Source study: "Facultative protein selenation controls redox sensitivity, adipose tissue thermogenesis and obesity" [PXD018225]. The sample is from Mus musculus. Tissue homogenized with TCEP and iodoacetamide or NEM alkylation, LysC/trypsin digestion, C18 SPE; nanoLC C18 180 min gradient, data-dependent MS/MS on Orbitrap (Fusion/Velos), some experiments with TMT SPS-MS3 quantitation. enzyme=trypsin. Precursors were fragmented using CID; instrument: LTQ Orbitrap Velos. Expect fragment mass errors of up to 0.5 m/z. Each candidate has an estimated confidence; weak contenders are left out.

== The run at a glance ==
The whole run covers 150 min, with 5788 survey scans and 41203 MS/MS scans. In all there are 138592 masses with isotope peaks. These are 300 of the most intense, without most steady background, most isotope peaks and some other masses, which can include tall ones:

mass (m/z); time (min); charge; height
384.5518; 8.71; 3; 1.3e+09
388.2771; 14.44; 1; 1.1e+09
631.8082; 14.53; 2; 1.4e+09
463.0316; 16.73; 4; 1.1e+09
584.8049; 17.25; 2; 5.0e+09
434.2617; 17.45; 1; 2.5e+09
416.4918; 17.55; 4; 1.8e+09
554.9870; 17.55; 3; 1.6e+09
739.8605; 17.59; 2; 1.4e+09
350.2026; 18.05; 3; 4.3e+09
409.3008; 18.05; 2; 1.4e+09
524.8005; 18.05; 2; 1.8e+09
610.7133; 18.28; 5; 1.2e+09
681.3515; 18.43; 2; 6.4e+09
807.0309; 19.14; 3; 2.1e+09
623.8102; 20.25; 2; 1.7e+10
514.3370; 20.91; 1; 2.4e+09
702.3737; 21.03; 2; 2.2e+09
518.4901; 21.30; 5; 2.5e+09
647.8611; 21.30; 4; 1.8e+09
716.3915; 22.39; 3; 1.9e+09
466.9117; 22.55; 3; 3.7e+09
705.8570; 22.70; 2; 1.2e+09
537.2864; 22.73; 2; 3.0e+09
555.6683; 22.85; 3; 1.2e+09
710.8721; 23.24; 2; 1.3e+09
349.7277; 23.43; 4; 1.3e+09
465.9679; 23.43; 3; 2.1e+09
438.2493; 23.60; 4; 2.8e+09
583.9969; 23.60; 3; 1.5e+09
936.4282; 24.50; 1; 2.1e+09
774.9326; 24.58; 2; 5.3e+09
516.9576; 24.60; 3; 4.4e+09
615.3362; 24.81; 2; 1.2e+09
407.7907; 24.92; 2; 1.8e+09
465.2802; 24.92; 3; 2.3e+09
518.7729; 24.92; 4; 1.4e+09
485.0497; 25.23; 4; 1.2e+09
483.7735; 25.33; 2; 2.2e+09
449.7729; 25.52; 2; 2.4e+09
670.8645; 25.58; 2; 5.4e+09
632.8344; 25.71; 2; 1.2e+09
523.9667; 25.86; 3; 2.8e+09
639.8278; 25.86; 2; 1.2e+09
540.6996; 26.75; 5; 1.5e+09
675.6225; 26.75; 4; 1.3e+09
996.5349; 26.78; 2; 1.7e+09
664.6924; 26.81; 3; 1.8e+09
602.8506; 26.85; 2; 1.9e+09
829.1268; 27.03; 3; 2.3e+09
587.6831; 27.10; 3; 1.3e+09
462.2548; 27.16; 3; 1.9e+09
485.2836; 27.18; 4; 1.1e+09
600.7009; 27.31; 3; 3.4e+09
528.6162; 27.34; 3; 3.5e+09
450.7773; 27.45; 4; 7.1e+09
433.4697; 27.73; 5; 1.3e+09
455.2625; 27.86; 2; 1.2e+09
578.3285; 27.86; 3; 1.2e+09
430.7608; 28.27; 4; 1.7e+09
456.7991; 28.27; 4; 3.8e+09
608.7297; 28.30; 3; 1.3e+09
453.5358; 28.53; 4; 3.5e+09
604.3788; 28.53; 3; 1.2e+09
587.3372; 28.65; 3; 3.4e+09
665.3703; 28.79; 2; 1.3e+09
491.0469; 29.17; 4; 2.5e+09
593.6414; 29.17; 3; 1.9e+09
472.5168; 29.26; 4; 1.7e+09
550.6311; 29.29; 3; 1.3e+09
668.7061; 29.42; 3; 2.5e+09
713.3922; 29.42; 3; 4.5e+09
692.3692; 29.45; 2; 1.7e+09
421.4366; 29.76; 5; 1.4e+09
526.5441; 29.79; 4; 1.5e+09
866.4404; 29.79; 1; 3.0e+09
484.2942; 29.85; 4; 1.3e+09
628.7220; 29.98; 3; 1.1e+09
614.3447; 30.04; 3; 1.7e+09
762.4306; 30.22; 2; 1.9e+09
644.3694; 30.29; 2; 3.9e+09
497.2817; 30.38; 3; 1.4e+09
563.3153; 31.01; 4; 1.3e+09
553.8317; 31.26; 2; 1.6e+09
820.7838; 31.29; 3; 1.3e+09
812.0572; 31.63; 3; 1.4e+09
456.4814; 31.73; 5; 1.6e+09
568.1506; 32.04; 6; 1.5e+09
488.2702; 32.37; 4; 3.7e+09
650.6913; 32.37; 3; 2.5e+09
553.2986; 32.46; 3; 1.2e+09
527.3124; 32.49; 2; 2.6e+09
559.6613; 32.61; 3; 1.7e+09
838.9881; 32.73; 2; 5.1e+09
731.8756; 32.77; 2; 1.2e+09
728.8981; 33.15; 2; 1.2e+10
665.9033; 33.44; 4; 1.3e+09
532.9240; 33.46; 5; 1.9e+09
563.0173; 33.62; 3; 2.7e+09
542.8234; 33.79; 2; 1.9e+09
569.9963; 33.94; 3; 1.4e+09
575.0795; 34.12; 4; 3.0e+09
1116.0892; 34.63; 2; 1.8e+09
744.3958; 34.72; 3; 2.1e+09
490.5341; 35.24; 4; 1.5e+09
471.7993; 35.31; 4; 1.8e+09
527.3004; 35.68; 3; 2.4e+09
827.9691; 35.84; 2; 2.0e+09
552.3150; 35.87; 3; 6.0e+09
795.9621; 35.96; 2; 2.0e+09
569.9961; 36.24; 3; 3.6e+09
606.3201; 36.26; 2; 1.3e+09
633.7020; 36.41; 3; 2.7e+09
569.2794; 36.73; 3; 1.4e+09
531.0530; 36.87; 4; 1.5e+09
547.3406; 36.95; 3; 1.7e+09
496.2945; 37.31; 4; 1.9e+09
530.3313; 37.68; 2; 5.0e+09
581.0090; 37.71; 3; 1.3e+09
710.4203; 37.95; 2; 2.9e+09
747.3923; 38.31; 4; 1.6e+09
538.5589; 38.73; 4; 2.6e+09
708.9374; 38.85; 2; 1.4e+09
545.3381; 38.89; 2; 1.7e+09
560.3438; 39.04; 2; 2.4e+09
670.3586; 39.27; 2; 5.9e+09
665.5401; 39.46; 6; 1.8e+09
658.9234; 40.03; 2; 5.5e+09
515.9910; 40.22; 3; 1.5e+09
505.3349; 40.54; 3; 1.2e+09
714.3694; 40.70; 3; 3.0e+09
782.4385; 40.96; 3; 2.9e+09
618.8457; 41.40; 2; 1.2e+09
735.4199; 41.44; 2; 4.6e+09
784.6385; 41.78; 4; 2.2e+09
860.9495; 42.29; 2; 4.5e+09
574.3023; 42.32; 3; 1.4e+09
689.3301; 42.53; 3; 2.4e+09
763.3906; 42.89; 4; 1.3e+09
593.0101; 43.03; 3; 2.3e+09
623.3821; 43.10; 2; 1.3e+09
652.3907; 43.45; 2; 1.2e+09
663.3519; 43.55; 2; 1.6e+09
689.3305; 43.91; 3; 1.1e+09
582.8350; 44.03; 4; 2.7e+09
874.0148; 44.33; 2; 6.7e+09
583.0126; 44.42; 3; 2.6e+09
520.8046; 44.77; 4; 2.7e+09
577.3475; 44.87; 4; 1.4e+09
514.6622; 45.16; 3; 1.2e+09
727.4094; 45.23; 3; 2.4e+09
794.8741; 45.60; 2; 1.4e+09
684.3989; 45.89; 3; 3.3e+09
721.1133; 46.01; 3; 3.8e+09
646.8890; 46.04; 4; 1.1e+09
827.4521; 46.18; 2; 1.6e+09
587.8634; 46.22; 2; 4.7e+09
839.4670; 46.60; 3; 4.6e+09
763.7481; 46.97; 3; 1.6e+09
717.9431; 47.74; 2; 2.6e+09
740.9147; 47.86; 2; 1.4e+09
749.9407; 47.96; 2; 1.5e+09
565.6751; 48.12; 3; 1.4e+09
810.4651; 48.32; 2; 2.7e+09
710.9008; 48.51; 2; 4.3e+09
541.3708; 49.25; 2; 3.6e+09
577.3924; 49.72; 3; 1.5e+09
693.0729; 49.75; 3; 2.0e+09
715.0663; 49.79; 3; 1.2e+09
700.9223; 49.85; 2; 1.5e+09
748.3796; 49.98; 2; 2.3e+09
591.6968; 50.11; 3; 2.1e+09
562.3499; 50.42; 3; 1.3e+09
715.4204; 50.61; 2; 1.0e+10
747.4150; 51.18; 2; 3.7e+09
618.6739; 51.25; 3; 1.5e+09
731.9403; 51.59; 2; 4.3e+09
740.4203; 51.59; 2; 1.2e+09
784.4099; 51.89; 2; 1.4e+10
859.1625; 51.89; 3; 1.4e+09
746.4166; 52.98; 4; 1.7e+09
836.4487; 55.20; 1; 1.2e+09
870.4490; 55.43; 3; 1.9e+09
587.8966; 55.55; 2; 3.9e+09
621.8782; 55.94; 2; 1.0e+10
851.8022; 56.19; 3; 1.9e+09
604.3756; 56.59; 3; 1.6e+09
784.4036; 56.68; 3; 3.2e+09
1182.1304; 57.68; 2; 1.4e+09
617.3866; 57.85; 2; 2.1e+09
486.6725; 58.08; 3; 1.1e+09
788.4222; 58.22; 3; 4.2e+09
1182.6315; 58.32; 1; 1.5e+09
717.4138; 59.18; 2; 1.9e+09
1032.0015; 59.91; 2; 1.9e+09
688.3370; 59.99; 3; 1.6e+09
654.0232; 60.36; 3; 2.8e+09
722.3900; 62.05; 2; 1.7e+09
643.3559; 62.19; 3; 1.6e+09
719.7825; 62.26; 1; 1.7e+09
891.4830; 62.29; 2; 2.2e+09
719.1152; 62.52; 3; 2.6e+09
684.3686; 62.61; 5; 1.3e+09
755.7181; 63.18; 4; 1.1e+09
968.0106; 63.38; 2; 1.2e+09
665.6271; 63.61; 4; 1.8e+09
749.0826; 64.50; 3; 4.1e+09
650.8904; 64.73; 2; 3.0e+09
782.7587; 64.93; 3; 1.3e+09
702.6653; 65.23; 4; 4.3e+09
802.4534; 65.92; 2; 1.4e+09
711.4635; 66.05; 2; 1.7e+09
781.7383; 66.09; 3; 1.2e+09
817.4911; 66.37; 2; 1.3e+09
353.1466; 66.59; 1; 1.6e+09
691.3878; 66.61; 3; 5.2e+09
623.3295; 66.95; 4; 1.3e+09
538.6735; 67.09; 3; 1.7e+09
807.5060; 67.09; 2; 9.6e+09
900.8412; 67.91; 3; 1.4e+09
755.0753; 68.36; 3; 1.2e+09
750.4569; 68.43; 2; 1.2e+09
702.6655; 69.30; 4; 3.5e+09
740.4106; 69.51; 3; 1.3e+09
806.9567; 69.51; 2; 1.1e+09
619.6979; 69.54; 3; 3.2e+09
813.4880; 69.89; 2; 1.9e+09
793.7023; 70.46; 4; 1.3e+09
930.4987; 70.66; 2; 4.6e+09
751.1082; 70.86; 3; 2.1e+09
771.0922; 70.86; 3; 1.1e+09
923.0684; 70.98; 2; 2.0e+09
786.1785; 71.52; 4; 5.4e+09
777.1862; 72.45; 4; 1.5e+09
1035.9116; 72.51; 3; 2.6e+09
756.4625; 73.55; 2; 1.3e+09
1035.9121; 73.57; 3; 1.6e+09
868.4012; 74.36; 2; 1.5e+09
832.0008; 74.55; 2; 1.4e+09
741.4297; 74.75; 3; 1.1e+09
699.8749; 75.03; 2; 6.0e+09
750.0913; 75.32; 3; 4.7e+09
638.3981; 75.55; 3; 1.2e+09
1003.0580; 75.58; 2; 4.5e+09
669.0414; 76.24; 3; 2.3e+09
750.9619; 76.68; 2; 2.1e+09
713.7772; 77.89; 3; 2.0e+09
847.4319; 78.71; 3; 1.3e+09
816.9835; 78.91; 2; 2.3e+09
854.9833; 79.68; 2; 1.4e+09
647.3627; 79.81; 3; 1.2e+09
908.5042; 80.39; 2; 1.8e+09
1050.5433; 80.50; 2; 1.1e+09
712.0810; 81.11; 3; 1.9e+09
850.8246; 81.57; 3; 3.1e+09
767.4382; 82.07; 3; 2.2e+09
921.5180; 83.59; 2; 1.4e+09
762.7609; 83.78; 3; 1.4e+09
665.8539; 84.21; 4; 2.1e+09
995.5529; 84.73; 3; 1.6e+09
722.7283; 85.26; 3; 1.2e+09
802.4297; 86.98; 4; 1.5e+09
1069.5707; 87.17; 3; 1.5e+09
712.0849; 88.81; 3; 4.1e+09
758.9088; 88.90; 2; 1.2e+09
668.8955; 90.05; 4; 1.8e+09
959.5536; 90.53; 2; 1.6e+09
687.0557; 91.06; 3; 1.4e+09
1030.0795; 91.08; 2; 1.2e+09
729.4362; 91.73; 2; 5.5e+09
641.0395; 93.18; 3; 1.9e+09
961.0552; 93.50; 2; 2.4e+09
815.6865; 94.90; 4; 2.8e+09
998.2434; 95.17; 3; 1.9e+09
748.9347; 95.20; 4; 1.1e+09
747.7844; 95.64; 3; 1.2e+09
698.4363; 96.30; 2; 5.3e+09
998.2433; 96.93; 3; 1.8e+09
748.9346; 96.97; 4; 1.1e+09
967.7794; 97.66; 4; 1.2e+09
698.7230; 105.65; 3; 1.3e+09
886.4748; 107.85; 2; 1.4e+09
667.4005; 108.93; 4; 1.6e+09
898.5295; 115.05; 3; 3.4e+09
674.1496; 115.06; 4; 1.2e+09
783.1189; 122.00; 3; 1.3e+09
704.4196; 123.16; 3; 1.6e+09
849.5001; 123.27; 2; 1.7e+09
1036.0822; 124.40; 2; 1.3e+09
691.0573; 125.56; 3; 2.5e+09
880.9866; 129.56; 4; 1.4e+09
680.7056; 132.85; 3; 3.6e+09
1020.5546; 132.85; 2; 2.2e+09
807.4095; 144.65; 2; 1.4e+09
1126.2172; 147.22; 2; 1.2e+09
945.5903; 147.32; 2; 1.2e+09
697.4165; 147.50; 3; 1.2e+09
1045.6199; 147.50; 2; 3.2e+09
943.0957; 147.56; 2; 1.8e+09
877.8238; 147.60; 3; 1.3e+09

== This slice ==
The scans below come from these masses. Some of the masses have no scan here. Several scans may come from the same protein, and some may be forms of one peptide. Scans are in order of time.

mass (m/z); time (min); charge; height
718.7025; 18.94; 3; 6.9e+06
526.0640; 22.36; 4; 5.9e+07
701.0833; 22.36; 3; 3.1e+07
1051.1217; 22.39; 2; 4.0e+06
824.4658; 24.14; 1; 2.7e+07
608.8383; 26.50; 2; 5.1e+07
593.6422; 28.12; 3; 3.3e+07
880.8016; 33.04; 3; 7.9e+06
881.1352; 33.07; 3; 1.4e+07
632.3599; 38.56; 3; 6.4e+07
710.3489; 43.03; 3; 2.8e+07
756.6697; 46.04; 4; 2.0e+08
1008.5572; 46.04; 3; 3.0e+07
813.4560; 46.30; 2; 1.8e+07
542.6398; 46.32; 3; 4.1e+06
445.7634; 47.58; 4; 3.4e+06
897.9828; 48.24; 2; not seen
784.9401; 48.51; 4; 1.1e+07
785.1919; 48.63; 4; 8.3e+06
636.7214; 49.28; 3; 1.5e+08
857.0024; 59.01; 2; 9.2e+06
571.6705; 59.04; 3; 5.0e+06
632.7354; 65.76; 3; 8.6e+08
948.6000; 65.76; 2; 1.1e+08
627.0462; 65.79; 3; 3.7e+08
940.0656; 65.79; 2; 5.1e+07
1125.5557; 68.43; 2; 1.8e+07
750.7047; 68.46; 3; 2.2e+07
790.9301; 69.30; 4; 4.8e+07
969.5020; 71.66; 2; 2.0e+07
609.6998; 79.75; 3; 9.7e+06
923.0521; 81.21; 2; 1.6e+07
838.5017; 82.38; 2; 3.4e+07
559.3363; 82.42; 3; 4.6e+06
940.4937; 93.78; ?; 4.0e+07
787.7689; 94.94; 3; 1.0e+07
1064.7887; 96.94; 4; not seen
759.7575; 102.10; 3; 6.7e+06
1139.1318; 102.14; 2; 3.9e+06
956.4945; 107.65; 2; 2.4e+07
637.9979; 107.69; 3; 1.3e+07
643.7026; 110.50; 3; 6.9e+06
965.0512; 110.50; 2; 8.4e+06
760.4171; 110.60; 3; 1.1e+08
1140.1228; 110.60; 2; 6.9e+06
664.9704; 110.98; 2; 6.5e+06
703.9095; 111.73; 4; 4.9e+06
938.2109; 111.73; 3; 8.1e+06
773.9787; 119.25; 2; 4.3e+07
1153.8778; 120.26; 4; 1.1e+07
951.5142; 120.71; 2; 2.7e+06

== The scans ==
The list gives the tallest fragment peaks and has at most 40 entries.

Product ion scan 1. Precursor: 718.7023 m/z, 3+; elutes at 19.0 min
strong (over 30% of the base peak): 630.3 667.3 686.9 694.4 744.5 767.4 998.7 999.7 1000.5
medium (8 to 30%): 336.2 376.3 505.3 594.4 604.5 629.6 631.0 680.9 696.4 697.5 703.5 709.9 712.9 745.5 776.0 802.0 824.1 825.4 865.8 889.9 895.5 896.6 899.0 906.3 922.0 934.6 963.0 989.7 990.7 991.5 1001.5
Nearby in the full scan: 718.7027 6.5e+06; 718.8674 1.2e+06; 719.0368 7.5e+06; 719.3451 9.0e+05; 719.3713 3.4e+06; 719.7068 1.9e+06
Rank 1: no reliable match

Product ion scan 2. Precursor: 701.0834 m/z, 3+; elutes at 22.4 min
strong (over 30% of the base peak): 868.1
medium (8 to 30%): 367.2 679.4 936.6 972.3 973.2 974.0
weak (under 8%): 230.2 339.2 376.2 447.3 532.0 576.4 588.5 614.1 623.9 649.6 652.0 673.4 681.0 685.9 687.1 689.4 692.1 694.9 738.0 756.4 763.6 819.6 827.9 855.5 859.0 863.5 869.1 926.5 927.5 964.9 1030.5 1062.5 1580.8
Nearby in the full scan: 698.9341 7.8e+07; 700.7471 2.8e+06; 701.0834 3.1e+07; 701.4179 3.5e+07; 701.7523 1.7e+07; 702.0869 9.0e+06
Rank 1: (+229.16)-HPYEVAIK(+229.16)EEAK(+229.16) (99%)
Protein: Peroxisomal bifunctional enzyme (Ehhadh, Q9DBM2)
Peak identities:
376.2	y1 +K(+229.16)
447.3	y2 +A
576.4	y3 +E
1062.5	y5 +K(+229.16)E
532.0	y5 2+
588.5	y6 2+ +I
623.9	y7 2+ +A
673.4	y8 2+ +V
868.1	y11 2+ +PYE
367.2	b1 +(+229.16)-H
756.4	b4 +PYE
855.5	b5 +V
926.5	b6 +A
763.6	b9 2+ +IK(+229.16)E
827.9	b10 2+ +E
863.5	b11 2+ +A
339.2	a1

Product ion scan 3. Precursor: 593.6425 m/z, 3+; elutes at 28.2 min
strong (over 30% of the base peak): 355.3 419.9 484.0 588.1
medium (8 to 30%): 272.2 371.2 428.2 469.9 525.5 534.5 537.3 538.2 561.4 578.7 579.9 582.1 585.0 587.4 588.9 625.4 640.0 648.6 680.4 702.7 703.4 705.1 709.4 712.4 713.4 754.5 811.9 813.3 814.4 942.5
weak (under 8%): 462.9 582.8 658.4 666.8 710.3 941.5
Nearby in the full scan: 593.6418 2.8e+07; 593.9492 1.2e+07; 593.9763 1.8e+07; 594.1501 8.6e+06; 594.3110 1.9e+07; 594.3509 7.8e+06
Rank 1: (+229.16)-LGHGDEQTC(+125.05)LVPR (99%)
Protein: Inhibitor of Bruton tyrosine kinase (Ibtk, Q6ZPR6)
Peak identities:
272.2	y2 +PR
371.2	y3 +V
712.4	y5 +C(+125.05)L
813.3	y6 +T
941.5	y7 +Q
537.3	b3 +(+229.16)-LGH
709.4	b5 +GD
355.3	b5 2+
419.9	b6 2+ +E
484.0	b7 2+ +Q
534.5	b8 2+ +T
648.6	b9 2+ +C(+125.05)
705.1	b10 2+ +L
754.5	b11 2+ +V

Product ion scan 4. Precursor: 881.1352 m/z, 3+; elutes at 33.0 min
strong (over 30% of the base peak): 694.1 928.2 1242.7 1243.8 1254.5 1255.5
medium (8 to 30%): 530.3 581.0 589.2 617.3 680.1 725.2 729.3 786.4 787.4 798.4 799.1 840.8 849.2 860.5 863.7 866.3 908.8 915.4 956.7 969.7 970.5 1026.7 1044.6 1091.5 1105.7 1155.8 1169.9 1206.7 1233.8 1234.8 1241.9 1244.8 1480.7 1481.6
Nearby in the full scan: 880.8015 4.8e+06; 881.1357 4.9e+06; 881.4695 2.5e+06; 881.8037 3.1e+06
Rank 1: (+229.16)-TEEIK(+229.16)TPEPLEEGPAEEAGR with an M+1 precursor (99%)
Protein: F-actin-uncapping protein LRRC16A (Carmil1, Q6EDY6)
Peak identities:
729.3	y7
786.4	y8 +G
915.4	y9 +E
1044.6	y10 +E
1254.5	y12 +PL
1480.7	y14 +PE
1026.7	y17 2+ +IK(+229.16)T
1091.5	y18 2+ +E
1155.8	y19 2+ +E
589.2	b3 +(+229.16)-TEE
530.3	b5 2+ +IK(+229.16)
581.0	b6 2+ +T
694.1	b8 2+ +PE
799.1	b10 2+ +PL
863.7	b11 2+ +E
928.2	b12 2+ +E
956.7	b13 2+ +G
1169.9	b17 2+
1233.8	b19 2+ +AG
787.4	y8 isotope
1255.5	y12 isotope

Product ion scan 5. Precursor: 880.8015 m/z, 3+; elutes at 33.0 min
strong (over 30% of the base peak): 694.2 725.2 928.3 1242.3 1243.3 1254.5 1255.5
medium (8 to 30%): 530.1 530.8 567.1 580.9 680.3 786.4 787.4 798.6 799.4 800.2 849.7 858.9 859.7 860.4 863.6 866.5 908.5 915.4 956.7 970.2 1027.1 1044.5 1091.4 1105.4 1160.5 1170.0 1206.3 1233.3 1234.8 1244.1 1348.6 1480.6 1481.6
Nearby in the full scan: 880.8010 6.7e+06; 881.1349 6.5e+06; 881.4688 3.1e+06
Rank 1: (+229.16)-TEEIK(+229.16)TPEPLEEGPAEEAGR (99%)
Protein: F-actin-uncapping protein LRRC16A (Carmil1, Q6EDY6)
Peak identities:
786.4	y8
915.4	y9 +E
1044.5	y10 +E
1254.5	y12 +PL
1480.6	y14 +PE
970.2	y16 2+ +K(+229.16)T
1091.4	y18 2+ +EI
580.9	b6 2+
694.2	b8 2+ +PE
863.6	b11 2+ +PLE
928.3	b12 2+ +E
956.7	b13 2+ +G
1105.4	b16 2+ +PAE
1170.0	b17 2+ +E
1160.5	b6 or b17-H2O 2+
787.4	y8 isotope
1255.5	y12 isotope
1481.6	y14 isotope

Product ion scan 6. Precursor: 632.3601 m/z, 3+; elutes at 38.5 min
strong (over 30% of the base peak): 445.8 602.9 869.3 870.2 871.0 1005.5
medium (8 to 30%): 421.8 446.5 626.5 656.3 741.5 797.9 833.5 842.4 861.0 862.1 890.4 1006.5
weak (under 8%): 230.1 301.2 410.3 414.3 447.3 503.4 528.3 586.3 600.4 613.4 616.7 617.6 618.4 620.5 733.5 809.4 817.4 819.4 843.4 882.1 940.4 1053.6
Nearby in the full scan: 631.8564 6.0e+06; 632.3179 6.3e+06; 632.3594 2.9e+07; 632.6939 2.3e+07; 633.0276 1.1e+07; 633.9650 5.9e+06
Rank 1: (+229.16)-AINQYADMLNK(+229.16)R (99%)
Protein: Dedicator of cytokinesis protein 1 (Dock1, Q8BUR4)
Peak identities:
620.5	y8 2+
741.5	y10 2+ +NQ
797.9	y11 2+ +I
301.2	b1 +(+229.16)-A
414.3	b2 +I
528.3	b3 +N
656.3	b4 +Q
819.4	b5 +Y
445.8	b6 2+ +A
861.0	b11 2+
890.4	b6 or y5
1005.5	y6 or b7
626.5	precursor-H2O 3+

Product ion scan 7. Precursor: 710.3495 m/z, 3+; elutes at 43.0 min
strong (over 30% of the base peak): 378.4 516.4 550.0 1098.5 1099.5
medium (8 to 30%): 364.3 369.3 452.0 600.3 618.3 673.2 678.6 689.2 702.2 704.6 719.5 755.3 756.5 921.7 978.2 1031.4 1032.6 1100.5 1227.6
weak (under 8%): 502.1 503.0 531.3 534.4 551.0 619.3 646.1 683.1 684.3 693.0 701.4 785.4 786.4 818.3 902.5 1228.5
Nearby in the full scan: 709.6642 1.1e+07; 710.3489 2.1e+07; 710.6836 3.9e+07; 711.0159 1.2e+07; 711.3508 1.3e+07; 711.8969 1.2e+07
Rank 1: none found

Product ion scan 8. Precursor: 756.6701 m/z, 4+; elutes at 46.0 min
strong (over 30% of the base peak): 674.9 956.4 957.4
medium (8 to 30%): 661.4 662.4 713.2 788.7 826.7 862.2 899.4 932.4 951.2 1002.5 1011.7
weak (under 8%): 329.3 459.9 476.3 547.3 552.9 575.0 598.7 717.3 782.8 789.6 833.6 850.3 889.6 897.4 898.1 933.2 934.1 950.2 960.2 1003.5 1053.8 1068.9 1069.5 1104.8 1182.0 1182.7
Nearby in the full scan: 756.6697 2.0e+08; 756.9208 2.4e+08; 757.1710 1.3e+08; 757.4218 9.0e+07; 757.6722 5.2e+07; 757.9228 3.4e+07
Rank 1: (+229.16)-VFANPEDC(+125.05)AGFGK(+229.16)GENAK(+229.16)K(+229.16) (99%)
Protein: Microsomal glutathione S-transferase 1 (Mgst1, Q91VS7)
Peak identities:
459.9	y4 2+
1104.8	y6 +GE
552.9	y6 2+
833.6	y9 2+ +FGK(+229.16)
862.2	y10 2+ +G
897.4	y11 2+ +A
1011.7	y12 2+ +C(+125.05)
674.9	y12 3+
1068.9	y13 2+ +D
713.2	y13 3+
1182.0	y15 2+ +PE
788.7	y15 3+
826.7	y16 3+ +N
850.3	y17 3+ +A
899.4	y18 3+ +F
329.3	b1 +(+229.16)-V
476.3	b2 +F
547.3	b3 +A
661.4	b4 +N
1002.5	b7 +PED
1053.8	b15 2+
662.4	b4 isotope
1003.5	b7 isotope

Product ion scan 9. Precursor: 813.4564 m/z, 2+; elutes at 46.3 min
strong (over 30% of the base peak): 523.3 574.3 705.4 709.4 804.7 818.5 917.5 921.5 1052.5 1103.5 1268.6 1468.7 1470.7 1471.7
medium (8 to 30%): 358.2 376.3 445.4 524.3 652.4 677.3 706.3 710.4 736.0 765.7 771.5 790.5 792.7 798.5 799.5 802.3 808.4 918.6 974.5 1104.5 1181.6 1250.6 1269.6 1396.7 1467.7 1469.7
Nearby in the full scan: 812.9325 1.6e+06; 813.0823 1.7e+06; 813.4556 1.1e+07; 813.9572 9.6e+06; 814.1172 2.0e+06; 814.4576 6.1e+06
Rank 1: (+229.16)-QSEMLVGEFK(+229.16) (99%)
Protein: Uveal autoantigen with coiled-coil domains and ankyrin repeats (Uaca, Q8CGB3)
Peak identities:
376.3	y1 +K(+229.16)
523.3	y2 +F
652.4	y3 +E
709.4	y4 +G
808.4	y5 +V
921.5	y6 +L
1052.5	y7 +M
1181.6	y8 +E
1268.6	y9 +S
358.2	b1 +(+229.16)-Q
445.4	b2 +S
574.3	b3 +E
705.4	b4 +M
818.5	b5 +L
917.5	b6 +V
974.5	b7 +G
1103.5	b8 +E
1250.6	b9 +F
790.5	y5-H2O
677.3	a4
804.7	precursor-H2O 2+
524.3	y2 isotope
706.3	b4 isotope
710.4	y4 isotope
918.6	b6 isotope
1104.5	b8 isotope
1269.6	y9 isotope

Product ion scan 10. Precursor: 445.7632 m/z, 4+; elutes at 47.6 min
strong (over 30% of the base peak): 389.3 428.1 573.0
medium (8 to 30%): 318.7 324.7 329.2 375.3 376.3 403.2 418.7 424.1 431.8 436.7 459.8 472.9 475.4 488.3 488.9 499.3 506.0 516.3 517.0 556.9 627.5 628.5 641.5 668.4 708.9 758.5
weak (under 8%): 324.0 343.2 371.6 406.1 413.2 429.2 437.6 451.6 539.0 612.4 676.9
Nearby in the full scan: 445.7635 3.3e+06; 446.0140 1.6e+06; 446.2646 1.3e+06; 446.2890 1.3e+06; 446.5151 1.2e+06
Rank 1: (+229.16)-LPC(+125.05)HLIIHAVGPR (99%)
Protein: Protein mono-ADP-ribosyltransferase PARP9 (Parp9, Q8CAS9)
Peak identities:
329.2	y3 +GPR
428.1	y4 +V
499.3	y5 +A
318.7	y6 2+ +H
375.3	y7 2+ +I
431.8	y8 2+ +I
488.3	y9 2+ +L
556.9	y10 2+ +H
343.2	b1 +(+229.16)-L
668.4	b3 +PC(+125.05)
403.2	b4 2+ +H
459.8	b5 2+ +L
516.3	b6 2+ +I
573.0	b7 2+ +I
641.5	b8 2+ +H
676.9	b9 2+ +A
429.2	y4 isotope

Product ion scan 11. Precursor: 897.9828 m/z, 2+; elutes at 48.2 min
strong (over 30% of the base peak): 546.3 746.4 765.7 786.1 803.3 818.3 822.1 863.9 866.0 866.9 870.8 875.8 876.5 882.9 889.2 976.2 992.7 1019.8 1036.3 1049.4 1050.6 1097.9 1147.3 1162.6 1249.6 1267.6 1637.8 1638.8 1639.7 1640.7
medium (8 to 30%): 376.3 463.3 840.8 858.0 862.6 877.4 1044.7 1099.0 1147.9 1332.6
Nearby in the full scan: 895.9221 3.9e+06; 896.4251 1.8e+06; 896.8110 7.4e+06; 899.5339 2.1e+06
Rank 1: (+229.16)-GMQSLGSC(+125.05)TISK(+229.16) (99%)
Protein: Dedicator of cytokinesis protein 1 (Dock1, Q8BUR4)
Peak identities:
376.3	y1 +K(+229.16)
463.3	y2 +S
992.7	y6
1049.4	y7 +G
1162.6	y8 +L
1249.6	y9 +S
546.3	b3 +(+229.16)-GMQ
746.4	b5 +SL
803.3	b6 +G
1332.6	b10
889.2	precursor-H2O 2+

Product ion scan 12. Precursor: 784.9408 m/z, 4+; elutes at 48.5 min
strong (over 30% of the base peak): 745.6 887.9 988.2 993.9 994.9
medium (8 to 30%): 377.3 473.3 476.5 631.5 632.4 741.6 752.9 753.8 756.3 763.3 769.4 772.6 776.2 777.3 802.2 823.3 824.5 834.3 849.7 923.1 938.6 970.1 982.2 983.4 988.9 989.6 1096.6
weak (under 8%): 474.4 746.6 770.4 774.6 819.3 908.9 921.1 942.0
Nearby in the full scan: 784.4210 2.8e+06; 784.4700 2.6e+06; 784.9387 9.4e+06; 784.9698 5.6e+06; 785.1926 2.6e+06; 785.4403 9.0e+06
Rank 1: (+229.16)-FVPEK(+229.16)SDIDLLEEHK(+229.16)HELDR (90%)
Protein: Disheveled-associated activator of morphogenesis 1 (Daam1, Q8BPM0)
Peak identities:
824.5	y11 2+
938.6	y13 2+ +ID
887.9	y18 3+
921.1	y19 3+ +V
377.3	b1 +(+229.16)-F
476.5	b2 +V
631.5	b7 2+
745.6	b9 2+ +ID
802.2	b10 2+ +L
923.1	b12 2+ +LE
849.7	b11-H2O 2+ or y17-H2O 3+

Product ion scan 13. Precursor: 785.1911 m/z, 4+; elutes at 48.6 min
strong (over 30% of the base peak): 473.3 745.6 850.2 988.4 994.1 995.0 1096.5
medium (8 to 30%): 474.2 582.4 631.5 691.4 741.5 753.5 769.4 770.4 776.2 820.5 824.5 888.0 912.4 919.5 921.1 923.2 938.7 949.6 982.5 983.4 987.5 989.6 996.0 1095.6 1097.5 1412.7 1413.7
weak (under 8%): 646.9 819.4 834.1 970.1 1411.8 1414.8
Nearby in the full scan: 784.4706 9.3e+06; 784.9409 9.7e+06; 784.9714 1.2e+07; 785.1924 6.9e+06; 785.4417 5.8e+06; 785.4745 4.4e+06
Rank 1: (+229.16)-FVPEK(+229.16)SDIDLLEEHK(+229.16)HELDR with an M+1 precursor (99%)
Protein: Disheveled-associated activator of morphogenesis 1 (Daam1, Q8BPM0)
Peak identities:
646.9	y8 2+
824.5	y11 2+ +LLE
938.7	y13 2+ +ID
888.0	y18 3+
921.1	y19 3+ +V
631.5	b7 2+
745.6	b9 2+ +ID
923.2	b12 2+ +LLE
912.4	b17 3+
988.4	b19 3+ +LD
582.4	y7 2+ or y12-H2O 3+

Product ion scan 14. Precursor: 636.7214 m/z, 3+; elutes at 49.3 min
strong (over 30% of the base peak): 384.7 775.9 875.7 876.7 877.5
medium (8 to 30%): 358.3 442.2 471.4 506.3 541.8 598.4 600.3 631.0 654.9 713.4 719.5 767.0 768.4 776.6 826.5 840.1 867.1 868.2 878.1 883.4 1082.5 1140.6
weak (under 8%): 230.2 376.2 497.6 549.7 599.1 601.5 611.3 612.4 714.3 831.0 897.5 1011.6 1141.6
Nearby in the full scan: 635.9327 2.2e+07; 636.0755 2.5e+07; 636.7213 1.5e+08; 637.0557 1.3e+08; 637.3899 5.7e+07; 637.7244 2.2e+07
Rank 1: (+229.16)-QLESLPATHIRGK(+229.16) (70%); or other (30%)
Protein: Metastasis-associated protein MTA1 (Mta1, Q8K4B0), if the peptide is right
Peak identities:
376.2	y1 +K(+229.16)
1011.6	y7
506.3	y7 2+
611.3	y9 2+ +LP
654.9	y10 2+ +S
719.5	y11 2+ +E
775.9	y12 2+ +L
358.3	b1 +(+229.16)-Q
471.4	b2 +L
600.3	b3 +E
897.5	b6 +SLP
767.0	b12 2+ or y12-H2O 2+
631.0	precursor-H2O 3+
601.5	b3 isotope

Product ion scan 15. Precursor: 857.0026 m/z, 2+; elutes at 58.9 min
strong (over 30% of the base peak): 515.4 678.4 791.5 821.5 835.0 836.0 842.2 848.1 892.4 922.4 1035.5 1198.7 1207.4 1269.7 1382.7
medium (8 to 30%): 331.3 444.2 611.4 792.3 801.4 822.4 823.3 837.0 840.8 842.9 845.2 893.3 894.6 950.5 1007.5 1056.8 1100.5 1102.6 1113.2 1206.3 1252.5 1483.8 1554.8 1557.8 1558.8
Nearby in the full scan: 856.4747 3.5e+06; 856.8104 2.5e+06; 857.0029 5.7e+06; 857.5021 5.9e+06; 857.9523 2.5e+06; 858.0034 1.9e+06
Rank 1: (+229.16)-TIAYLTPLPQPNR (99%)
Protein: Microsomal glutathione S-transferase 1 (Mgst1, Q91VS7)
Peak identities:
611.4	y5
821.5	y7 +PL
922.4	y8 +T
1035.5	y9 +L
1198.7	y10 +Y
1269.7	y11 +A
1382.7	y12 +I
331.3	b1 +(+229.16)-T
444.2	b2 +I
515.4	b3 +A
678.4	b4 +Y
791.5	b5 +L
892.4	b6 +T
1102.6	b8 +PL
1252.5	y11-NH3
848.1	precursor-H2O 2+
792.3	b5 isotope
822.4	y7 isotope
893.3	b6 isotope

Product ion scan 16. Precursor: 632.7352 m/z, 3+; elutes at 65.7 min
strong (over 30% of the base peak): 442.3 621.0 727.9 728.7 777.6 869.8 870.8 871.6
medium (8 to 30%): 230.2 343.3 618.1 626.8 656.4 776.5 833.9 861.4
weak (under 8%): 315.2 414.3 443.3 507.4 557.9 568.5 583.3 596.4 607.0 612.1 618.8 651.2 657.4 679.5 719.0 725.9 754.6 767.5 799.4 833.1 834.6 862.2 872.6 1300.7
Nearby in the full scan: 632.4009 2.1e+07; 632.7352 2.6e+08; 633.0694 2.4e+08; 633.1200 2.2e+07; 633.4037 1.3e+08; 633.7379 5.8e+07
Rank 1: (+229.16)-LVPGWTK(+229.16)PITIGR (99%)
Protein: Isocitrate dehydrogenase [NADP], mitochondrial (Idh2, P54071)
Peak identities:
656.4	y6
507.4	y7 2+ +K(+229.16)
557.9	y8 2+ +T
1300.7	y9 +W
651.2	y9 2+
679.5	y10 2+ +G
727.9	y11 2+ +P
777.6	y12 2+ +V
343.3	b1 +(+229.16)-L
596.4	b4 +VPG
621.0	b7 2+ +WTK(+229.16)
725.9	b9 2+ +PI
776.5	b10 2+ +T
833.1	b11 2+ +I
861.4	b12 2+ +G
719.0	y11-H2O 2+
612.1	b7-H2O 2+
767.5	b10-H2O 2+
315.2	a1
414.3	a2
442.3	b2 or b6 2+
626.8	precursor-H2O 3+
657.4	y6 isotope

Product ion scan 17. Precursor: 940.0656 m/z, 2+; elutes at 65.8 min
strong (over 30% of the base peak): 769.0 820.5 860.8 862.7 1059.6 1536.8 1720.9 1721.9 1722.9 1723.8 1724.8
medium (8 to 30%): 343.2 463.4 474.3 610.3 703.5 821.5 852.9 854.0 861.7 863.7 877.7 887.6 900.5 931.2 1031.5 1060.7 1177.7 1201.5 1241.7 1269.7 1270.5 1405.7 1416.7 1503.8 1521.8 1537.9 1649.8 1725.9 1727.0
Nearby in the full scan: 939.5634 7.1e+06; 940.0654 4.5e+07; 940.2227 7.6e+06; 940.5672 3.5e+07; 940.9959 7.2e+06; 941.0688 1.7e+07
Rank 1: (+229.16)-LMC(+125.05)K(+229.16)PIFSK(+229.16) (99%)
Protein: Eukaryotic translation initiation factor 2 subunit 3, Y-linked (Eif2s3y, Q9Z0N2) (or a close relative)
Peak identities:
463.4	y2 +SK(+229.16)
610.3	y3 +F
820.5	y5 +PI
1177.7	y6 +K(+229.16)
1405.7	y7 +C(+125.05)
703.5	y7 2+
1536.8	y8 +M
769.0	y8 2+
343.2	b1 +(+229.16)-L
474.3	b2 +M
1059.6	b4 +C(+125.05)K(+229.16)
1269.7	b6 +PI
1416.7	b7 +F
1503.8	b8 +S
1031.5	a4
1241.7	a6
931.2	precursor-H2O 2+
821.5	y5 isotope
1060.7	b4 isotope
1270.5	b6 isotope
1537.9	y8 isotope

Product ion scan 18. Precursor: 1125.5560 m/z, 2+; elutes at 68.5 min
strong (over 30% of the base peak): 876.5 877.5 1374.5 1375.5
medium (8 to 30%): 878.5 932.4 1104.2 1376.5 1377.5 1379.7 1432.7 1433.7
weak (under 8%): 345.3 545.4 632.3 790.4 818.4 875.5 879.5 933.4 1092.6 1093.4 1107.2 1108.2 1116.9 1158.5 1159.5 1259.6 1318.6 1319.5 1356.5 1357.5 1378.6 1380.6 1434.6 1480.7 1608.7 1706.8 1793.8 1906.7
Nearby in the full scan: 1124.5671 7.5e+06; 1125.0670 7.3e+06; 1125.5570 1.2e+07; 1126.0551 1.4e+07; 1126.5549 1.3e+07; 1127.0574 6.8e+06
Rank 1: (+229.16)-DLSSWGGPETDPASTMTLR (99%)
Protein: Protein mono-ADP-ribosyltransferase PARP9 (Parp9, Q8CAS9)
Peak identities:
876.5	y8
1092.6	y10 +TD
1318.6	y12 +PE
1375.5	y13 +G
1432.7	y14 +G
345.3	b1 +(+229.16)-D
545.4	b3 +LS
632.3	b4 +S
818.4	b5 +W
875.5	b6 +G
932.4	b7 +G
1158.5	b9 +PE
1259.6	b10 +T
1374.5	b11 +D
1356.5	b11-H2O
790.4	a5
933.4	b7 isotope
1319.5	y12 isotope
1376.5	y13 isotope

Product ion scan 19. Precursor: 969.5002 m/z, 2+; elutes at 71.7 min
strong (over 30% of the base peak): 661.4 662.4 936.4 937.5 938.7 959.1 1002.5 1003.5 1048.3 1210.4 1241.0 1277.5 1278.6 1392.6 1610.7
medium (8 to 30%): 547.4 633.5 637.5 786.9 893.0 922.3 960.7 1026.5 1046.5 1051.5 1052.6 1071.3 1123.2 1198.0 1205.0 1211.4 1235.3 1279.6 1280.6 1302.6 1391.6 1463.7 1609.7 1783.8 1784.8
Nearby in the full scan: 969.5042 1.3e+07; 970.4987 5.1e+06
Compared with scan 8, this peptide measures about 1085.67 Da lighter. The peaks in common include scan 8's b3, b4 and b7.
Rank 1: (+229.16)-VFANPEDC(+125.05)AGFGK(+229.16) (99%)
Protein: Microsomal glutathione S-transferase 1 (Mgst1, Q91VS7)
Peak identities:
637.5	y4
936.4	y6 +C(+125.05)A
1051.5	y7 +D
1277.5	y9 +PE
1391.6	y10 +N
1609.7	y12 +FA
547.4	b3 +(+229.16)-VFA
661.4	b4 +N
1002.5	b7 +PED
633.5	a4
960.7	precursor-H2O 2+

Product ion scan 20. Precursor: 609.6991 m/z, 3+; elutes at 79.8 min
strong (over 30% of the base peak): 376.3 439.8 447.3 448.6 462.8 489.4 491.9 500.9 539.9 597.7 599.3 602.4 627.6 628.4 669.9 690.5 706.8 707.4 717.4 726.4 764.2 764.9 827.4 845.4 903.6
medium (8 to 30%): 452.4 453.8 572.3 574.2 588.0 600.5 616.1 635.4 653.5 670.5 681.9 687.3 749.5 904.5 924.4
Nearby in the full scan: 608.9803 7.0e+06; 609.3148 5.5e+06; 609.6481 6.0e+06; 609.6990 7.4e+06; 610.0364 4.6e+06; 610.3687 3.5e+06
Rank 1: none found

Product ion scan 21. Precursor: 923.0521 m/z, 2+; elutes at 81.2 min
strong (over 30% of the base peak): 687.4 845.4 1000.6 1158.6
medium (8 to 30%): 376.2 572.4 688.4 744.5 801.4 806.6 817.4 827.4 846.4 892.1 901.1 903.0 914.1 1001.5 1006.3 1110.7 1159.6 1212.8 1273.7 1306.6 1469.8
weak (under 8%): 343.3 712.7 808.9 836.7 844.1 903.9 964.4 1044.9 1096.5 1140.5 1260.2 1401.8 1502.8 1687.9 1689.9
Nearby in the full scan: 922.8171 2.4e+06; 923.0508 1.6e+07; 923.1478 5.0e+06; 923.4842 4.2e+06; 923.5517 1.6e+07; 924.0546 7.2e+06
Rank 1: (+229.16)-LTGADGTPPGFLLK(+229.16) (99%)
Protein: Mitochondrial 2-oxoglutarate/malate carrier protein (Slc25a11, Q9CR62)
Peak identities:
376.2	y1 +K(+229.16)
806.6	y5
1000.6	y7 +PP
1158.6	y9 +GT
1273.7	y10 +D
1401.8	y12 +GA
1502.8	y13 +T
343.3	b1 +(+229.16)-L
572.4	b4 +TGA
687.4	b5 +D
744.5	b6 +G
845.4	b7 +T
1096.5	b10 +PPG
1469.8	b13 +FLL
1140.5	y9-H2O
827.4	b7-H2O
817.4	a7
914.1	precursor-H2O 2+
688.4	b5 isotope
846.4	b7 isotope
1001.5	y7 isotope
1159.6	y9 isotope

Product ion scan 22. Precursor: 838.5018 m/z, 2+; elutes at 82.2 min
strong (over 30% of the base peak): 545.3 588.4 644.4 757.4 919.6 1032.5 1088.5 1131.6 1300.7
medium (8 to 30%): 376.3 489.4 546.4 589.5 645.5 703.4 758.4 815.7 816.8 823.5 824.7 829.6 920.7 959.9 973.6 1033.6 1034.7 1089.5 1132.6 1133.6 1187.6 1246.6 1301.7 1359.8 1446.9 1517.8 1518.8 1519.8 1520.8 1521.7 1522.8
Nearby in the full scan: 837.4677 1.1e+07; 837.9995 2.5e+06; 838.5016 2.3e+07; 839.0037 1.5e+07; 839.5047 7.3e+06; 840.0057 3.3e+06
Rank 1: (+229.16)-SLDVLSEDVLK(+229.16) (99%)
Protein: Inhibitor of Bruton tyrosine kinase (Ibtk, Q6ZPR6)
Peak identities:
376.3	y1 +K(+229.16)
489.4	y2 +L
588.4	y3 +V
703.4	y4 +D
919.6	y6 +SE
1032.5	y7 +L
1131.6	y8 +V
1246.6	y9 +D
1359.8	y10 +L
545.3	b3 +(+229.16)-SLD
644.4	b4 +V
757.4	b5 +L
973.6	b7 +SE
1088.5	b8 +D
1187.6	b9 +V
1300.7	b10 +L
829.6	precursor-H2O 2+
546.4	b3 isotope
589.5	y3 isotope
645.5	b4 isotope
758.4	b5 isotope
920.7	y6 isotope
1033.6	y7 isotope
1089.5	b8 isotope
1132.6	y8 isotope
1301.7	b10 isotope

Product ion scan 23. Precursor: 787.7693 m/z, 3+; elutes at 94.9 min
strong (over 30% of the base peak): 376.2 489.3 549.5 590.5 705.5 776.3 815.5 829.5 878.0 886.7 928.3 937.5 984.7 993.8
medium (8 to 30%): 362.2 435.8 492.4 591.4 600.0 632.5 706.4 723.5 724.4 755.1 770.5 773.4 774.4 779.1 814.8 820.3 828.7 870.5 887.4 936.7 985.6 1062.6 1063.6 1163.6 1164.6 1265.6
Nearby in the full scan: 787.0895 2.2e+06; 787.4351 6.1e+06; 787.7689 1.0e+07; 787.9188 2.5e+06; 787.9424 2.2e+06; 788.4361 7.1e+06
Rank 1: (+229.16)-LNEHFLNTTD(-18.01)FLDTIK(+229.16) (70%); or (+229.16)-LNEHFLNTT(-18.01)DFLDTIK(+229.16) (15%); or other (15%)
Protein: Isocitrate dehydrogenase [NADP], mitochondrial (Idh2, P54071)
Peak identities, taking the likeliest candidate:
376.2	y1 +K(+229.16)
489.3	y2 +I
590.5	y3 +T
705.5	y4 +D
1062.6	y7 +D(-18.01)FL
1163.6	y8 +T
723.5	b4
362.2	b4 2+
870.5	b5 +F
435.8	b5 2+
492.4	b6 2+ +L
549.5	b7 2+ +N
600.0	b8 2+ +T
828.7	b12 2+
886.7	b13 2+ +D
993.8	b15 2+ +TI
984.7	b15-H2O 2+
820.3	y12 2+ or b12-H2O 2+
591.4	y3 isotope
1164.6	y8 isotope

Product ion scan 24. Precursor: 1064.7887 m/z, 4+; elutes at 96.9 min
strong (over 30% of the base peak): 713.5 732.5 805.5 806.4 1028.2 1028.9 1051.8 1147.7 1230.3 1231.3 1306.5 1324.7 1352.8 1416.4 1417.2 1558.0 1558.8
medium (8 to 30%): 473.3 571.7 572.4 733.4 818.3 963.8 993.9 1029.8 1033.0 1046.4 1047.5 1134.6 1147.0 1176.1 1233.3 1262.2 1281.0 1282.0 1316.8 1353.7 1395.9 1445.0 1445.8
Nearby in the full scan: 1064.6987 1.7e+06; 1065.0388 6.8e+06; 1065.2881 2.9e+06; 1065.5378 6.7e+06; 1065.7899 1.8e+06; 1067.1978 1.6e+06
Rank 1: (+229.16)-YEPIPFSASMNE(+14.02)STPTGITDHIAQGPEPNLEESPK(+229.16) (35%); or other (65%)
Protein: OCIA domain-containing protein 1 (Ociad1, Q9CRD0), if the peptide is right
Peak identities:
473.3	y2 +PK(+229.16)
818.3	y5 +EES
571.7	y8 2+ +PNL
713.5	y11 2+ +GPE
1046.4	y17 2+
1230.3	y21 2+
1281.0	y22 2+ +T
1395.9	y24 2+ +E(+14.02)S
732.5	b4
1134.6	b8
1352.8	b10 +SM
805.5	b12 2+ +NE(+14.02)
1316.8	b22 2+
1416.4	b24 2+ +AQ
1445.0	b25 2+ +G
1558.0	b27 2+ +PE
1353.7	b10 isotope

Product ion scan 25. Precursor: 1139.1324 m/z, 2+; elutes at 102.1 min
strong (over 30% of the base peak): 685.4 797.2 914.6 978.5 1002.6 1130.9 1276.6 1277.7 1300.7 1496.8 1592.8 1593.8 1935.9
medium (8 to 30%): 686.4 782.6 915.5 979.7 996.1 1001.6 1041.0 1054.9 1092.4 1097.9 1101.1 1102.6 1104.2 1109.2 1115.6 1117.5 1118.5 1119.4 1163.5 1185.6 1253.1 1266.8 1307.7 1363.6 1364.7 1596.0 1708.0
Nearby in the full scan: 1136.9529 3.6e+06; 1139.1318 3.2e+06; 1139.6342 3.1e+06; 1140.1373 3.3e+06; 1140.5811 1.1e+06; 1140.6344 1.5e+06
Rank 1: (+229.16)-LC(+125.05)NPPVNAISPTVITEVR (90%)
Protein: Peroxisomal bifunctional enzyme (Ehhadh, Q9DBM2)
Peak identities:
914.6	y8
1001.6	y9 +S
1185.6	y11 +AI
1592.8	y15
797.2	y15 2+
685.4	b3 +(+229.16)-LC(+125.05)N
782.6	b4 +P
978.5	b6 +PV
1092.4	b7 +N
1163.5	b8 +A
1276.6	b9 +I
1363.6	b10 +S
1130.9	precursor-NH3 2+
915.5	y8 isotope
1277.7	b9 isotope
1364.7	b10 isotope

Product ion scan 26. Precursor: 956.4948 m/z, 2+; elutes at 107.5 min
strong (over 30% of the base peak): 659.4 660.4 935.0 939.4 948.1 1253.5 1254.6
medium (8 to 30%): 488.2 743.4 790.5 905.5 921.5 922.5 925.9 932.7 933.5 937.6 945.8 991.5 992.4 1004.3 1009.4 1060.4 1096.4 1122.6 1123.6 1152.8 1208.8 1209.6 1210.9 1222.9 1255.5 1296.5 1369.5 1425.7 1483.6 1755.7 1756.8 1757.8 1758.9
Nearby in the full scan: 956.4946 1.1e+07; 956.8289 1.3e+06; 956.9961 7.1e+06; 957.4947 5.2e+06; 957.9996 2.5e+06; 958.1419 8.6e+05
Rank 1: (+229.16)-SINDMMSSLSELTVR (90%)
Protein: Dedicator of cytokinesis protein 1 (Dock1, Q8BUR4)
Peak identities:
488.2	y4
991.5	y9
1122.6	y10 +M
1253.5	y11 +M
659.4	b4
790.5	b5 +M
921.5	b6 +M
660.4	b4 isotope
1123.6	y10 isotope

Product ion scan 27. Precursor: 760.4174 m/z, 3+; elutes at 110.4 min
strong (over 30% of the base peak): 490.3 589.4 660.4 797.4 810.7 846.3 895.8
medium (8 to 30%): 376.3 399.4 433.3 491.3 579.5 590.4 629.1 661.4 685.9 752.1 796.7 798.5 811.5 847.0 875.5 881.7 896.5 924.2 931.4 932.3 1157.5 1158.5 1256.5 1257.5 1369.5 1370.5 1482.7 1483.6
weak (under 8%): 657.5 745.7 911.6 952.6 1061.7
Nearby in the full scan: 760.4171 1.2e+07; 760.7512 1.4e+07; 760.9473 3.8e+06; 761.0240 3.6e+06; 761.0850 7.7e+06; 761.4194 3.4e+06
Rank 1: (+229.16)-WDTC(+125.05)APEVILHAVGGK(+229.16) (99%)
Protein: 3'(2'),5'-bisphosphate nucleotidase 1 (Bpnt1, Q9Z0S1)
Peak identities:
376.3	y1 +K(+229.16)
433.3	y2 +G
490.3	y3 +G
589.4	y4 +V
660.4	y5 +A
797.4	y6 +H
399.4	y6 2+
931.4	b5
1157.5	b7 +PE
1256.5	b8 +V
629.1	b8 2+
1369.5	b9 +I
1482.7	b10 +L
810.7	b11 2+ +H
846.3	b12 2+ +A
895.8	b13 2+ +V
952.6	b15 2+ +GG
924.2	b14 2+ or y15-NH3 2+
491.3	y3 isotope
590.4	y4 isotope
661.4	y5 isotope
798.5	y6 isotope
932.3	b5 isotope
1257.5	b8 isotope
1370.5	b9 isotope

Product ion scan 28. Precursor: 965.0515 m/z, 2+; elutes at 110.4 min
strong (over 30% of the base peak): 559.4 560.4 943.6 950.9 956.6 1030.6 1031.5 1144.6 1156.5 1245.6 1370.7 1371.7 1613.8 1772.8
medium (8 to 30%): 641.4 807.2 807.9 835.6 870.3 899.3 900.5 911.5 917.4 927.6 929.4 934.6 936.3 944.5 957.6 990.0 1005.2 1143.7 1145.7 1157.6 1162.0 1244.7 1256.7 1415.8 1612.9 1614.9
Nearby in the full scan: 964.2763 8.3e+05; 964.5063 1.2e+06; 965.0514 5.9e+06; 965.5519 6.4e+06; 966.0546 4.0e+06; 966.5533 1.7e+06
Rank 1: (+229.16)-SPTGLTLGSLVDE(+14.02)IQR (85%); or other (15%)
Protein: Peroxisomal bifunctional enzyme (Ehhadh, Q9DBM2)
Peak identities:
559.4	y4
1030.6	y9
1143.7	y10 +L
1244.7	y11 +T
1612.9	y15
807.2	y15 2+
1370.7	b12

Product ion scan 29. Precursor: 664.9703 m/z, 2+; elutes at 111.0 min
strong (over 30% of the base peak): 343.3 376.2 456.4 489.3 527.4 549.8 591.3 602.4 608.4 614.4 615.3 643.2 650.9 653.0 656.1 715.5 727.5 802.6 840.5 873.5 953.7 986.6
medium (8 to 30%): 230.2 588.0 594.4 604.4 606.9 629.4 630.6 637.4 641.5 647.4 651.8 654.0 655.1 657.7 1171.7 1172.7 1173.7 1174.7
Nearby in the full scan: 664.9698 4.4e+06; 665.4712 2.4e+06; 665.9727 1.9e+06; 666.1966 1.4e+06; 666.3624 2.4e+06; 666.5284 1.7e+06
Rank 1: (+229.16)-LLASLLIK(+229.16) (65%); or (+229.16)-LLASILLK(+229.16) (30%)
Protein: Brefeldin A-inhibited guanine nucleotide-exchange protein 2 (Arfgef2, A2A5R2)
Peak identities, taking the likeliest candidate:
376.2	y1 +K(+229.16)
489.3	y2 +I
602.4	y3 +L
715.5	y4 +L
802.6	y5 +S
873.5	y6 +A
986.6	y7 +L
343.3	b1 +(+229.16)-L
456.4	b2 +L
527.4	b3 +A
614.4	b4 +S
727.5	b5 +L
840.5	b6 +L
953.7	b7 +I
656.1	precursor-H2O 2+

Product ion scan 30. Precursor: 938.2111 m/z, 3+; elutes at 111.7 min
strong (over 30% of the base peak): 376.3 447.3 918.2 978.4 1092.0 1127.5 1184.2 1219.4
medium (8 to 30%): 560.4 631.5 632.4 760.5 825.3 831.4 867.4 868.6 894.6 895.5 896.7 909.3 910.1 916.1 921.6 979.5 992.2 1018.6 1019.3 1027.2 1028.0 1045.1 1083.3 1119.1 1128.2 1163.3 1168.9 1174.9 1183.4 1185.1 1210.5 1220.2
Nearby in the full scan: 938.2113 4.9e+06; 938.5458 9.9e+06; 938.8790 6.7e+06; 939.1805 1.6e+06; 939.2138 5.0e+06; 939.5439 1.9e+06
Rank 1: ILNK(+229.16)PVPSLPNMDSVFAEAIAK(+229.16) (90%)
Protein: Peroxisomal bifunctional enzyme (Ehhadh, Q9DBM2)
Peak identities:
376.3	y1 +K(+229.16)
447.3	y2 +A
560.4	y3 +I
631.5	y4 +A
760.5	y5 +E
978.4	y7 +FA
894.6	b6
918.2	b15 2+
1027.2	b17 2+ +FA
1092.0	b18 2+ +E
1127.5	b19 2+ +A
1184.2	b20 2+ +I
1219.4	b21 2+ +A
1018.6	b17-NH3 2+ or b17-H2O 2+
979.5	y7 isotope

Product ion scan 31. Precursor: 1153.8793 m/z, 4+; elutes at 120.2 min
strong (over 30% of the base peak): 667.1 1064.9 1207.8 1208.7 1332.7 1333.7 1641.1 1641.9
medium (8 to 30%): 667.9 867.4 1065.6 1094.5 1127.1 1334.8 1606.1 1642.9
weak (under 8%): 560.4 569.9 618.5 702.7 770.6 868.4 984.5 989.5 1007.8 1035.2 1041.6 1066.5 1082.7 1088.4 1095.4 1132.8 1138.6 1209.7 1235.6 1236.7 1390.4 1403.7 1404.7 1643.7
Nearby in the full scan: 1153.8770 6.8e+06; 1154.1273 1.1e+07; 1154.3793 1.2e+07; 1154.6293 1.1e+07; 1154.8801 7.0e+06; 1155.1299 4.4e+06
Rank 1: (+229.16)-QAFTPSSTMMEVFLQEK(+229.16)PPAVATSTAAPPPPSSPLPSK(+229.16) (60%); or other (40%)
Protein: Ubiquitin-associated protein 2-like (Ubap2l, Q80X50), if the peptide is right
Peak identities:
560.4	y3 +PSK(+229.16)
770.6	y5 +PL
1041.6	y8 +PSS
1138.6	y9 +P
569.9	y9 2+
1235.6	y10 +P
618.5	y10 2+
1332.7	y11 +P
667.1	y11 2+
1403.7	y12 +A
1207.8	b17 2+
1641.1	b27 2+
1236.7	y10 isotope
1333.7	y11 isotope
1404.7	y12 isotope

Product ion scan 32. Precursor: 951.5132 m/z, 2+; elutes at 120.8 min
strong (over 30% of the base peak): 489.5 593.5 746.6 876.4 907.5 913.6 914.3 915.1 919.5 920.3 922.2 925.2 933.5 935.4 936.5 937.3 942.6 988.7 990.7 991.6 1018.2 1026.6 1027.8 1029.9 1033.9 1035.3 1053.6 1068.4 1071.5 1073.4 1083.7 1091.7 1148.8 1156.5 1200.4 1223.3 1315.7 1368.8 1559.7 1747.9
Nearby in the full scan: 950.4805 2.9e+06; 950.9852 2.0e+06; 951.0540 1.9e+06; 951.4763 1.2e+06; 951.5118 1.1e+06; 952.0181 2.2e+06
Rank 1: (+229.16)-IC(+125.05)C(+125.05)DLEVLASK(+229.16) (99%)
Protein: Propionyl-CoA carboxylase beta chain, mitochondrial (Pccb, Q99MN9)
Peak identities:
746.6	y5
988.7	y7 +LE
1559.7	y10 +C(+125.05)C(+125.05)D
914.3	b4
1156.5	b6 +LE
1368.8	b8 +VL
942.6	precursor-H2O 2+
915.1	b4 isotope

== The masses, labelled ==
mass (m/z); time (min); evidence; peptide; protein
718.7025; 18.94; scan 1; not assigned; -
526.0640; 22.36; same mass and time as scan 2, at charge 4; (+229.16)-HPYEVAIK(+229.16)EEAK(+229.16); Ehhadh
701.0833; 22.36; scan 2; (+229.16)-HPYEVAIK(+229.16)EEAK(+229.16); Ehhadh
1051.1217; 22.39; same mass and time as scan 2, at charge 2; (+229.16)-HPYEVAIK(+229.16)EEAK(+229.16); Ehhadh
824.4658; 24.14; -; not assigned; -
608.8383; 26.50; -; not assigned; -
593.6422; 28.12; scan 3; (+229.16)-LGHGDEQTC(+125.05)LVPR; Ibtk
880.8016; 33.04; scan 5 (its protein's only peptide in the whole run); (+229.16)-TEEIK(+229.16)TPEPLEEGPAEEAGR; Carmil1 (rests on one peptide)
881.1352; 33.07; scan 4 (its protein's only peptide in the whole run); (+229.16)-TEEIK(+229.16)TPEPLEEGPAEEAGR with an M+1 precursor; Carmil1 (rests on one peptide)
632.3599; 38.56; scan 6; (+229.16)-AINQYADMLNK(+229.16)R; Dock1
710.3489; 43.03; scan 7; not assigned; -
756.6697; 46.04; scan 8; (+229.16)-VFANPEDC(+125.05)AGFGK(+229.16)GENAK(+229.16)K(+229.16); Mgst1
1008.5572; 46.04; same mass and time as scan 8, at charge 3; (+229.16)-VFANPEDC(+125.05)AGFGK(+229.16)GENAK(+229.16)K(+229.16); Mgst1
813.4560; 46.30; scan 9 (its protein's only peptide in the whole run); (+229.16)-QSEMLVGEFK(+229.16); Uaca (rests on one peptide)
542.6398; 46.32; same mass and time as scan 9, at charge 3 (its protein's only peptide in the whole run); (+229.16)-QSEMLVGEFK(+229.16); Uaca (rests on one peptide)
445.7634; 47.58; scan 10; (+229.16)-LPC(+125.05)HLIIHAVGPR; Parp9
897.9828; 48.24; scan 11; (+229.16)-GMQSLGSC(+125.05)TISK(+229.16); Dock1
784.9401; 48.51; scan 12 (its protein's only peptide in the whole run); (+229.16)-FVPEK(+229.16)SDIDLLEEHK(+229.16)HELDR; Daam1 (rests on one peptide)
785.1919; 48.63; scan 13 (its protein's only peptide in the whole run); (+229.16)-FVPEK(+229.16)SDIDLLEEHK(+229.16)HELDR with an M+1 precursor; Daam1 (rests on one peptide)
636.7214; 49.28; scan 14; (+229.16)-QLESLPATHIRGK(+229.16) (uncertain); Mta1, if the peptide is right
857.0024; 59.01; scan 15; (+229.16)-TIAYLTPLPQPNR; Mgst1
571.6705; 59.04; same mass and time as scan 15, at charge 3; (+229.16)-TIAYLTPLPQPNR; Mgst1
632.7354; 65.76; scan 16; (+229.16)-LVPGWTK(+229.16)PITIGR; Idh2
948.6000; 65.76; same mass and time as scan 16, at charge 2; (+229.16)-LVPGWTK(+229.16)PITIGR; Idh2
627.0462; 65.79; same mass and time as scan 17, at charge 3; (+229.16)-LMC(+125.05)K(+229.16)PIFSK(+229.16); Eif2s3y (or a close relative)
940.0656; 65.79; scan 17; (+229.16)-LMC(+125.05)K(+229.16)PIFSK(+229.16); Eif2s3y (or a close relative)
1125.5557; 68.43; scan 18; (+229.16)-DLSSWGGPETDPASTMTLR; Parp9
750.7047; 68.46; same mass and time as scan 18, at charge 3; (+229.16)-DLSSWGGPETDPASTMTLR; Parp9
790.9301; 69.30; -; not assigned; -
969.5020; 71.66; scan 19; (+229.16)-VFANPEDC(+125.05)AGFGK(+229.16); Mgst1
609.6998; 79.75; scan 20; not assigned; -
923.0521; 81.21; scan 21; (+229.16)-LTGADGTPPGFLLK(+229.16); Slc25a11
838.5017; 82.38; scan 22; (+229.16)-SLDVLSEDVLK(+229.16); Ibtk
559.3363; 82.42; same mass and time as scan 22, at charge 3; (+229.16)-SLDVLSEDVLK(+229.16); Ibtk
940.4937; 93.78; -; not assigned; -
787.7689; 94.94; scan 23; (+229.16)-LNEHFLNTTD(-18.01)FLDTIK(+229.16) (site uncertain); Idh2
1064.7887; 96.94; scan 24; (+229.16)-YEPIPFSASMNE(+14.02)STPTGITDHIAQGPEPNLEESPK(+229.16) (only a guess); Ociad1, if the peptide is right
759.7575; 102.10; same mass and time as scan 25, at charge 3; (+229.16)-LC(+125.05)NPPVNAISPTVITEVR; Ehhadh
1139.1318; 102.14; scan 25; (+229.16)-LC(+125.05)NPPVNAISPTVITEVR; Ehhadh
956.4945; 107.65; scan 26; (+229.16)-SINDMMSSLSELTVR; Dock1
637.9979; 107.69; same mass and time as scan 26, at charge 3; (+229.16)-SINDMMSSLSELTVR; Dock1
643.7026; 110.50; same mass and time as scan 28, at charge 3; (+229.16)-SPTGLTLGSLVDE(+14.02)IQR; Ehhadh
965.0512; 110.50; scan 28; (+229.16)-SPTGLTLGSLVDE(+14.02)IQR; Ehhadh
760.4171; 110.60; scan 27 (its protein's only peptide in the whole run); (+229.16)-WDTC(+125.05)APEVILHAVGGK(+229.16); Bpnt1 (rests on one peptide)
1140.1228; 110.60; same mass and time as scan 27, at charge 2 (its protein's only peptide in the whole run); (+229.16)-WDTC(+125.05)APEVILHAVGGK(+229.16); Bpnt1 (rests on one peptide)
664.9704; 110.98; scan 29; (+229.16)-LLASLLIK(+229.16) (I or L uncertain); Arfgef2
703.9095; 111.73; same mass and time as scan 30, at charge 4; ILNK(+229.16)PVPSLPNMDSVFAEAIAK(+229.16); Ehhadh
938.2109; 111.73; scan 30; ILNK(+229.16)PVPSLPNMDSVFAEAIAK(+229.16); Ehhadh
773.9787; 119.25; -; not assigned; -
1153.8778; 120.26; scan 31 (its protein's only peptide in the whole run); (+229.16)-QAFTPSSTMMEVFLQEK(+229.16)PPAVATSTAAPPPPSSPLPSK(+229.16) (uncertain); Ubap2l, if the peptide is right (rests on one peptide)
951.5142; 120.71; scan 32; (+229.16)-IC(+125.05)C(+125.05)DLEVLASK(+229.16); Pccb

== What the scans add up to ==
- Scans 2, 25, 28 and 30: 4 peptides of Peroxisomal bifunctional enzyme (Ehhadh, Q9DBM2). These scans cover residues 16-33, 68-83, 196-217 and 241-252 of its 718 residues.
- Scans 3 and 22: 2 peptides of Inhibitor of Bruton tyrosine kinase (Ibtk, Q6ZPR6). These scans cover residues 209-221 and 912-922 of its 1352 residues.
- Scans 6, 11 and 26: 3 peptides of Dedicator of cytokinesis protein 1 (Dock1, Q8BUR4). These scans cover residues 588-599, 778-792 and 999-1010 of its 1865 residues.
- Scans 8, 15 and 19: 3 peptides of Microsomal glutathione S-transferase 1 (Mgst1, Q91VS7). These scans cover residues 43-61 and 118-130 of its 155 residues.
- Scans 10 and 18: 2 peptides of Protein mono-ADP-ribosyltransferase PARP9 (Parp9, Q8CAS9). These scans cover residues 190-202 and 301-319 of its 866 residues.
- Scans 16 and 23: 2 peptides of Isocitrate dehydrogenase [NADP], mitochondrial (Idh2, P54071). These scans cover residues 160-172 and 427-442 of its 452 residues.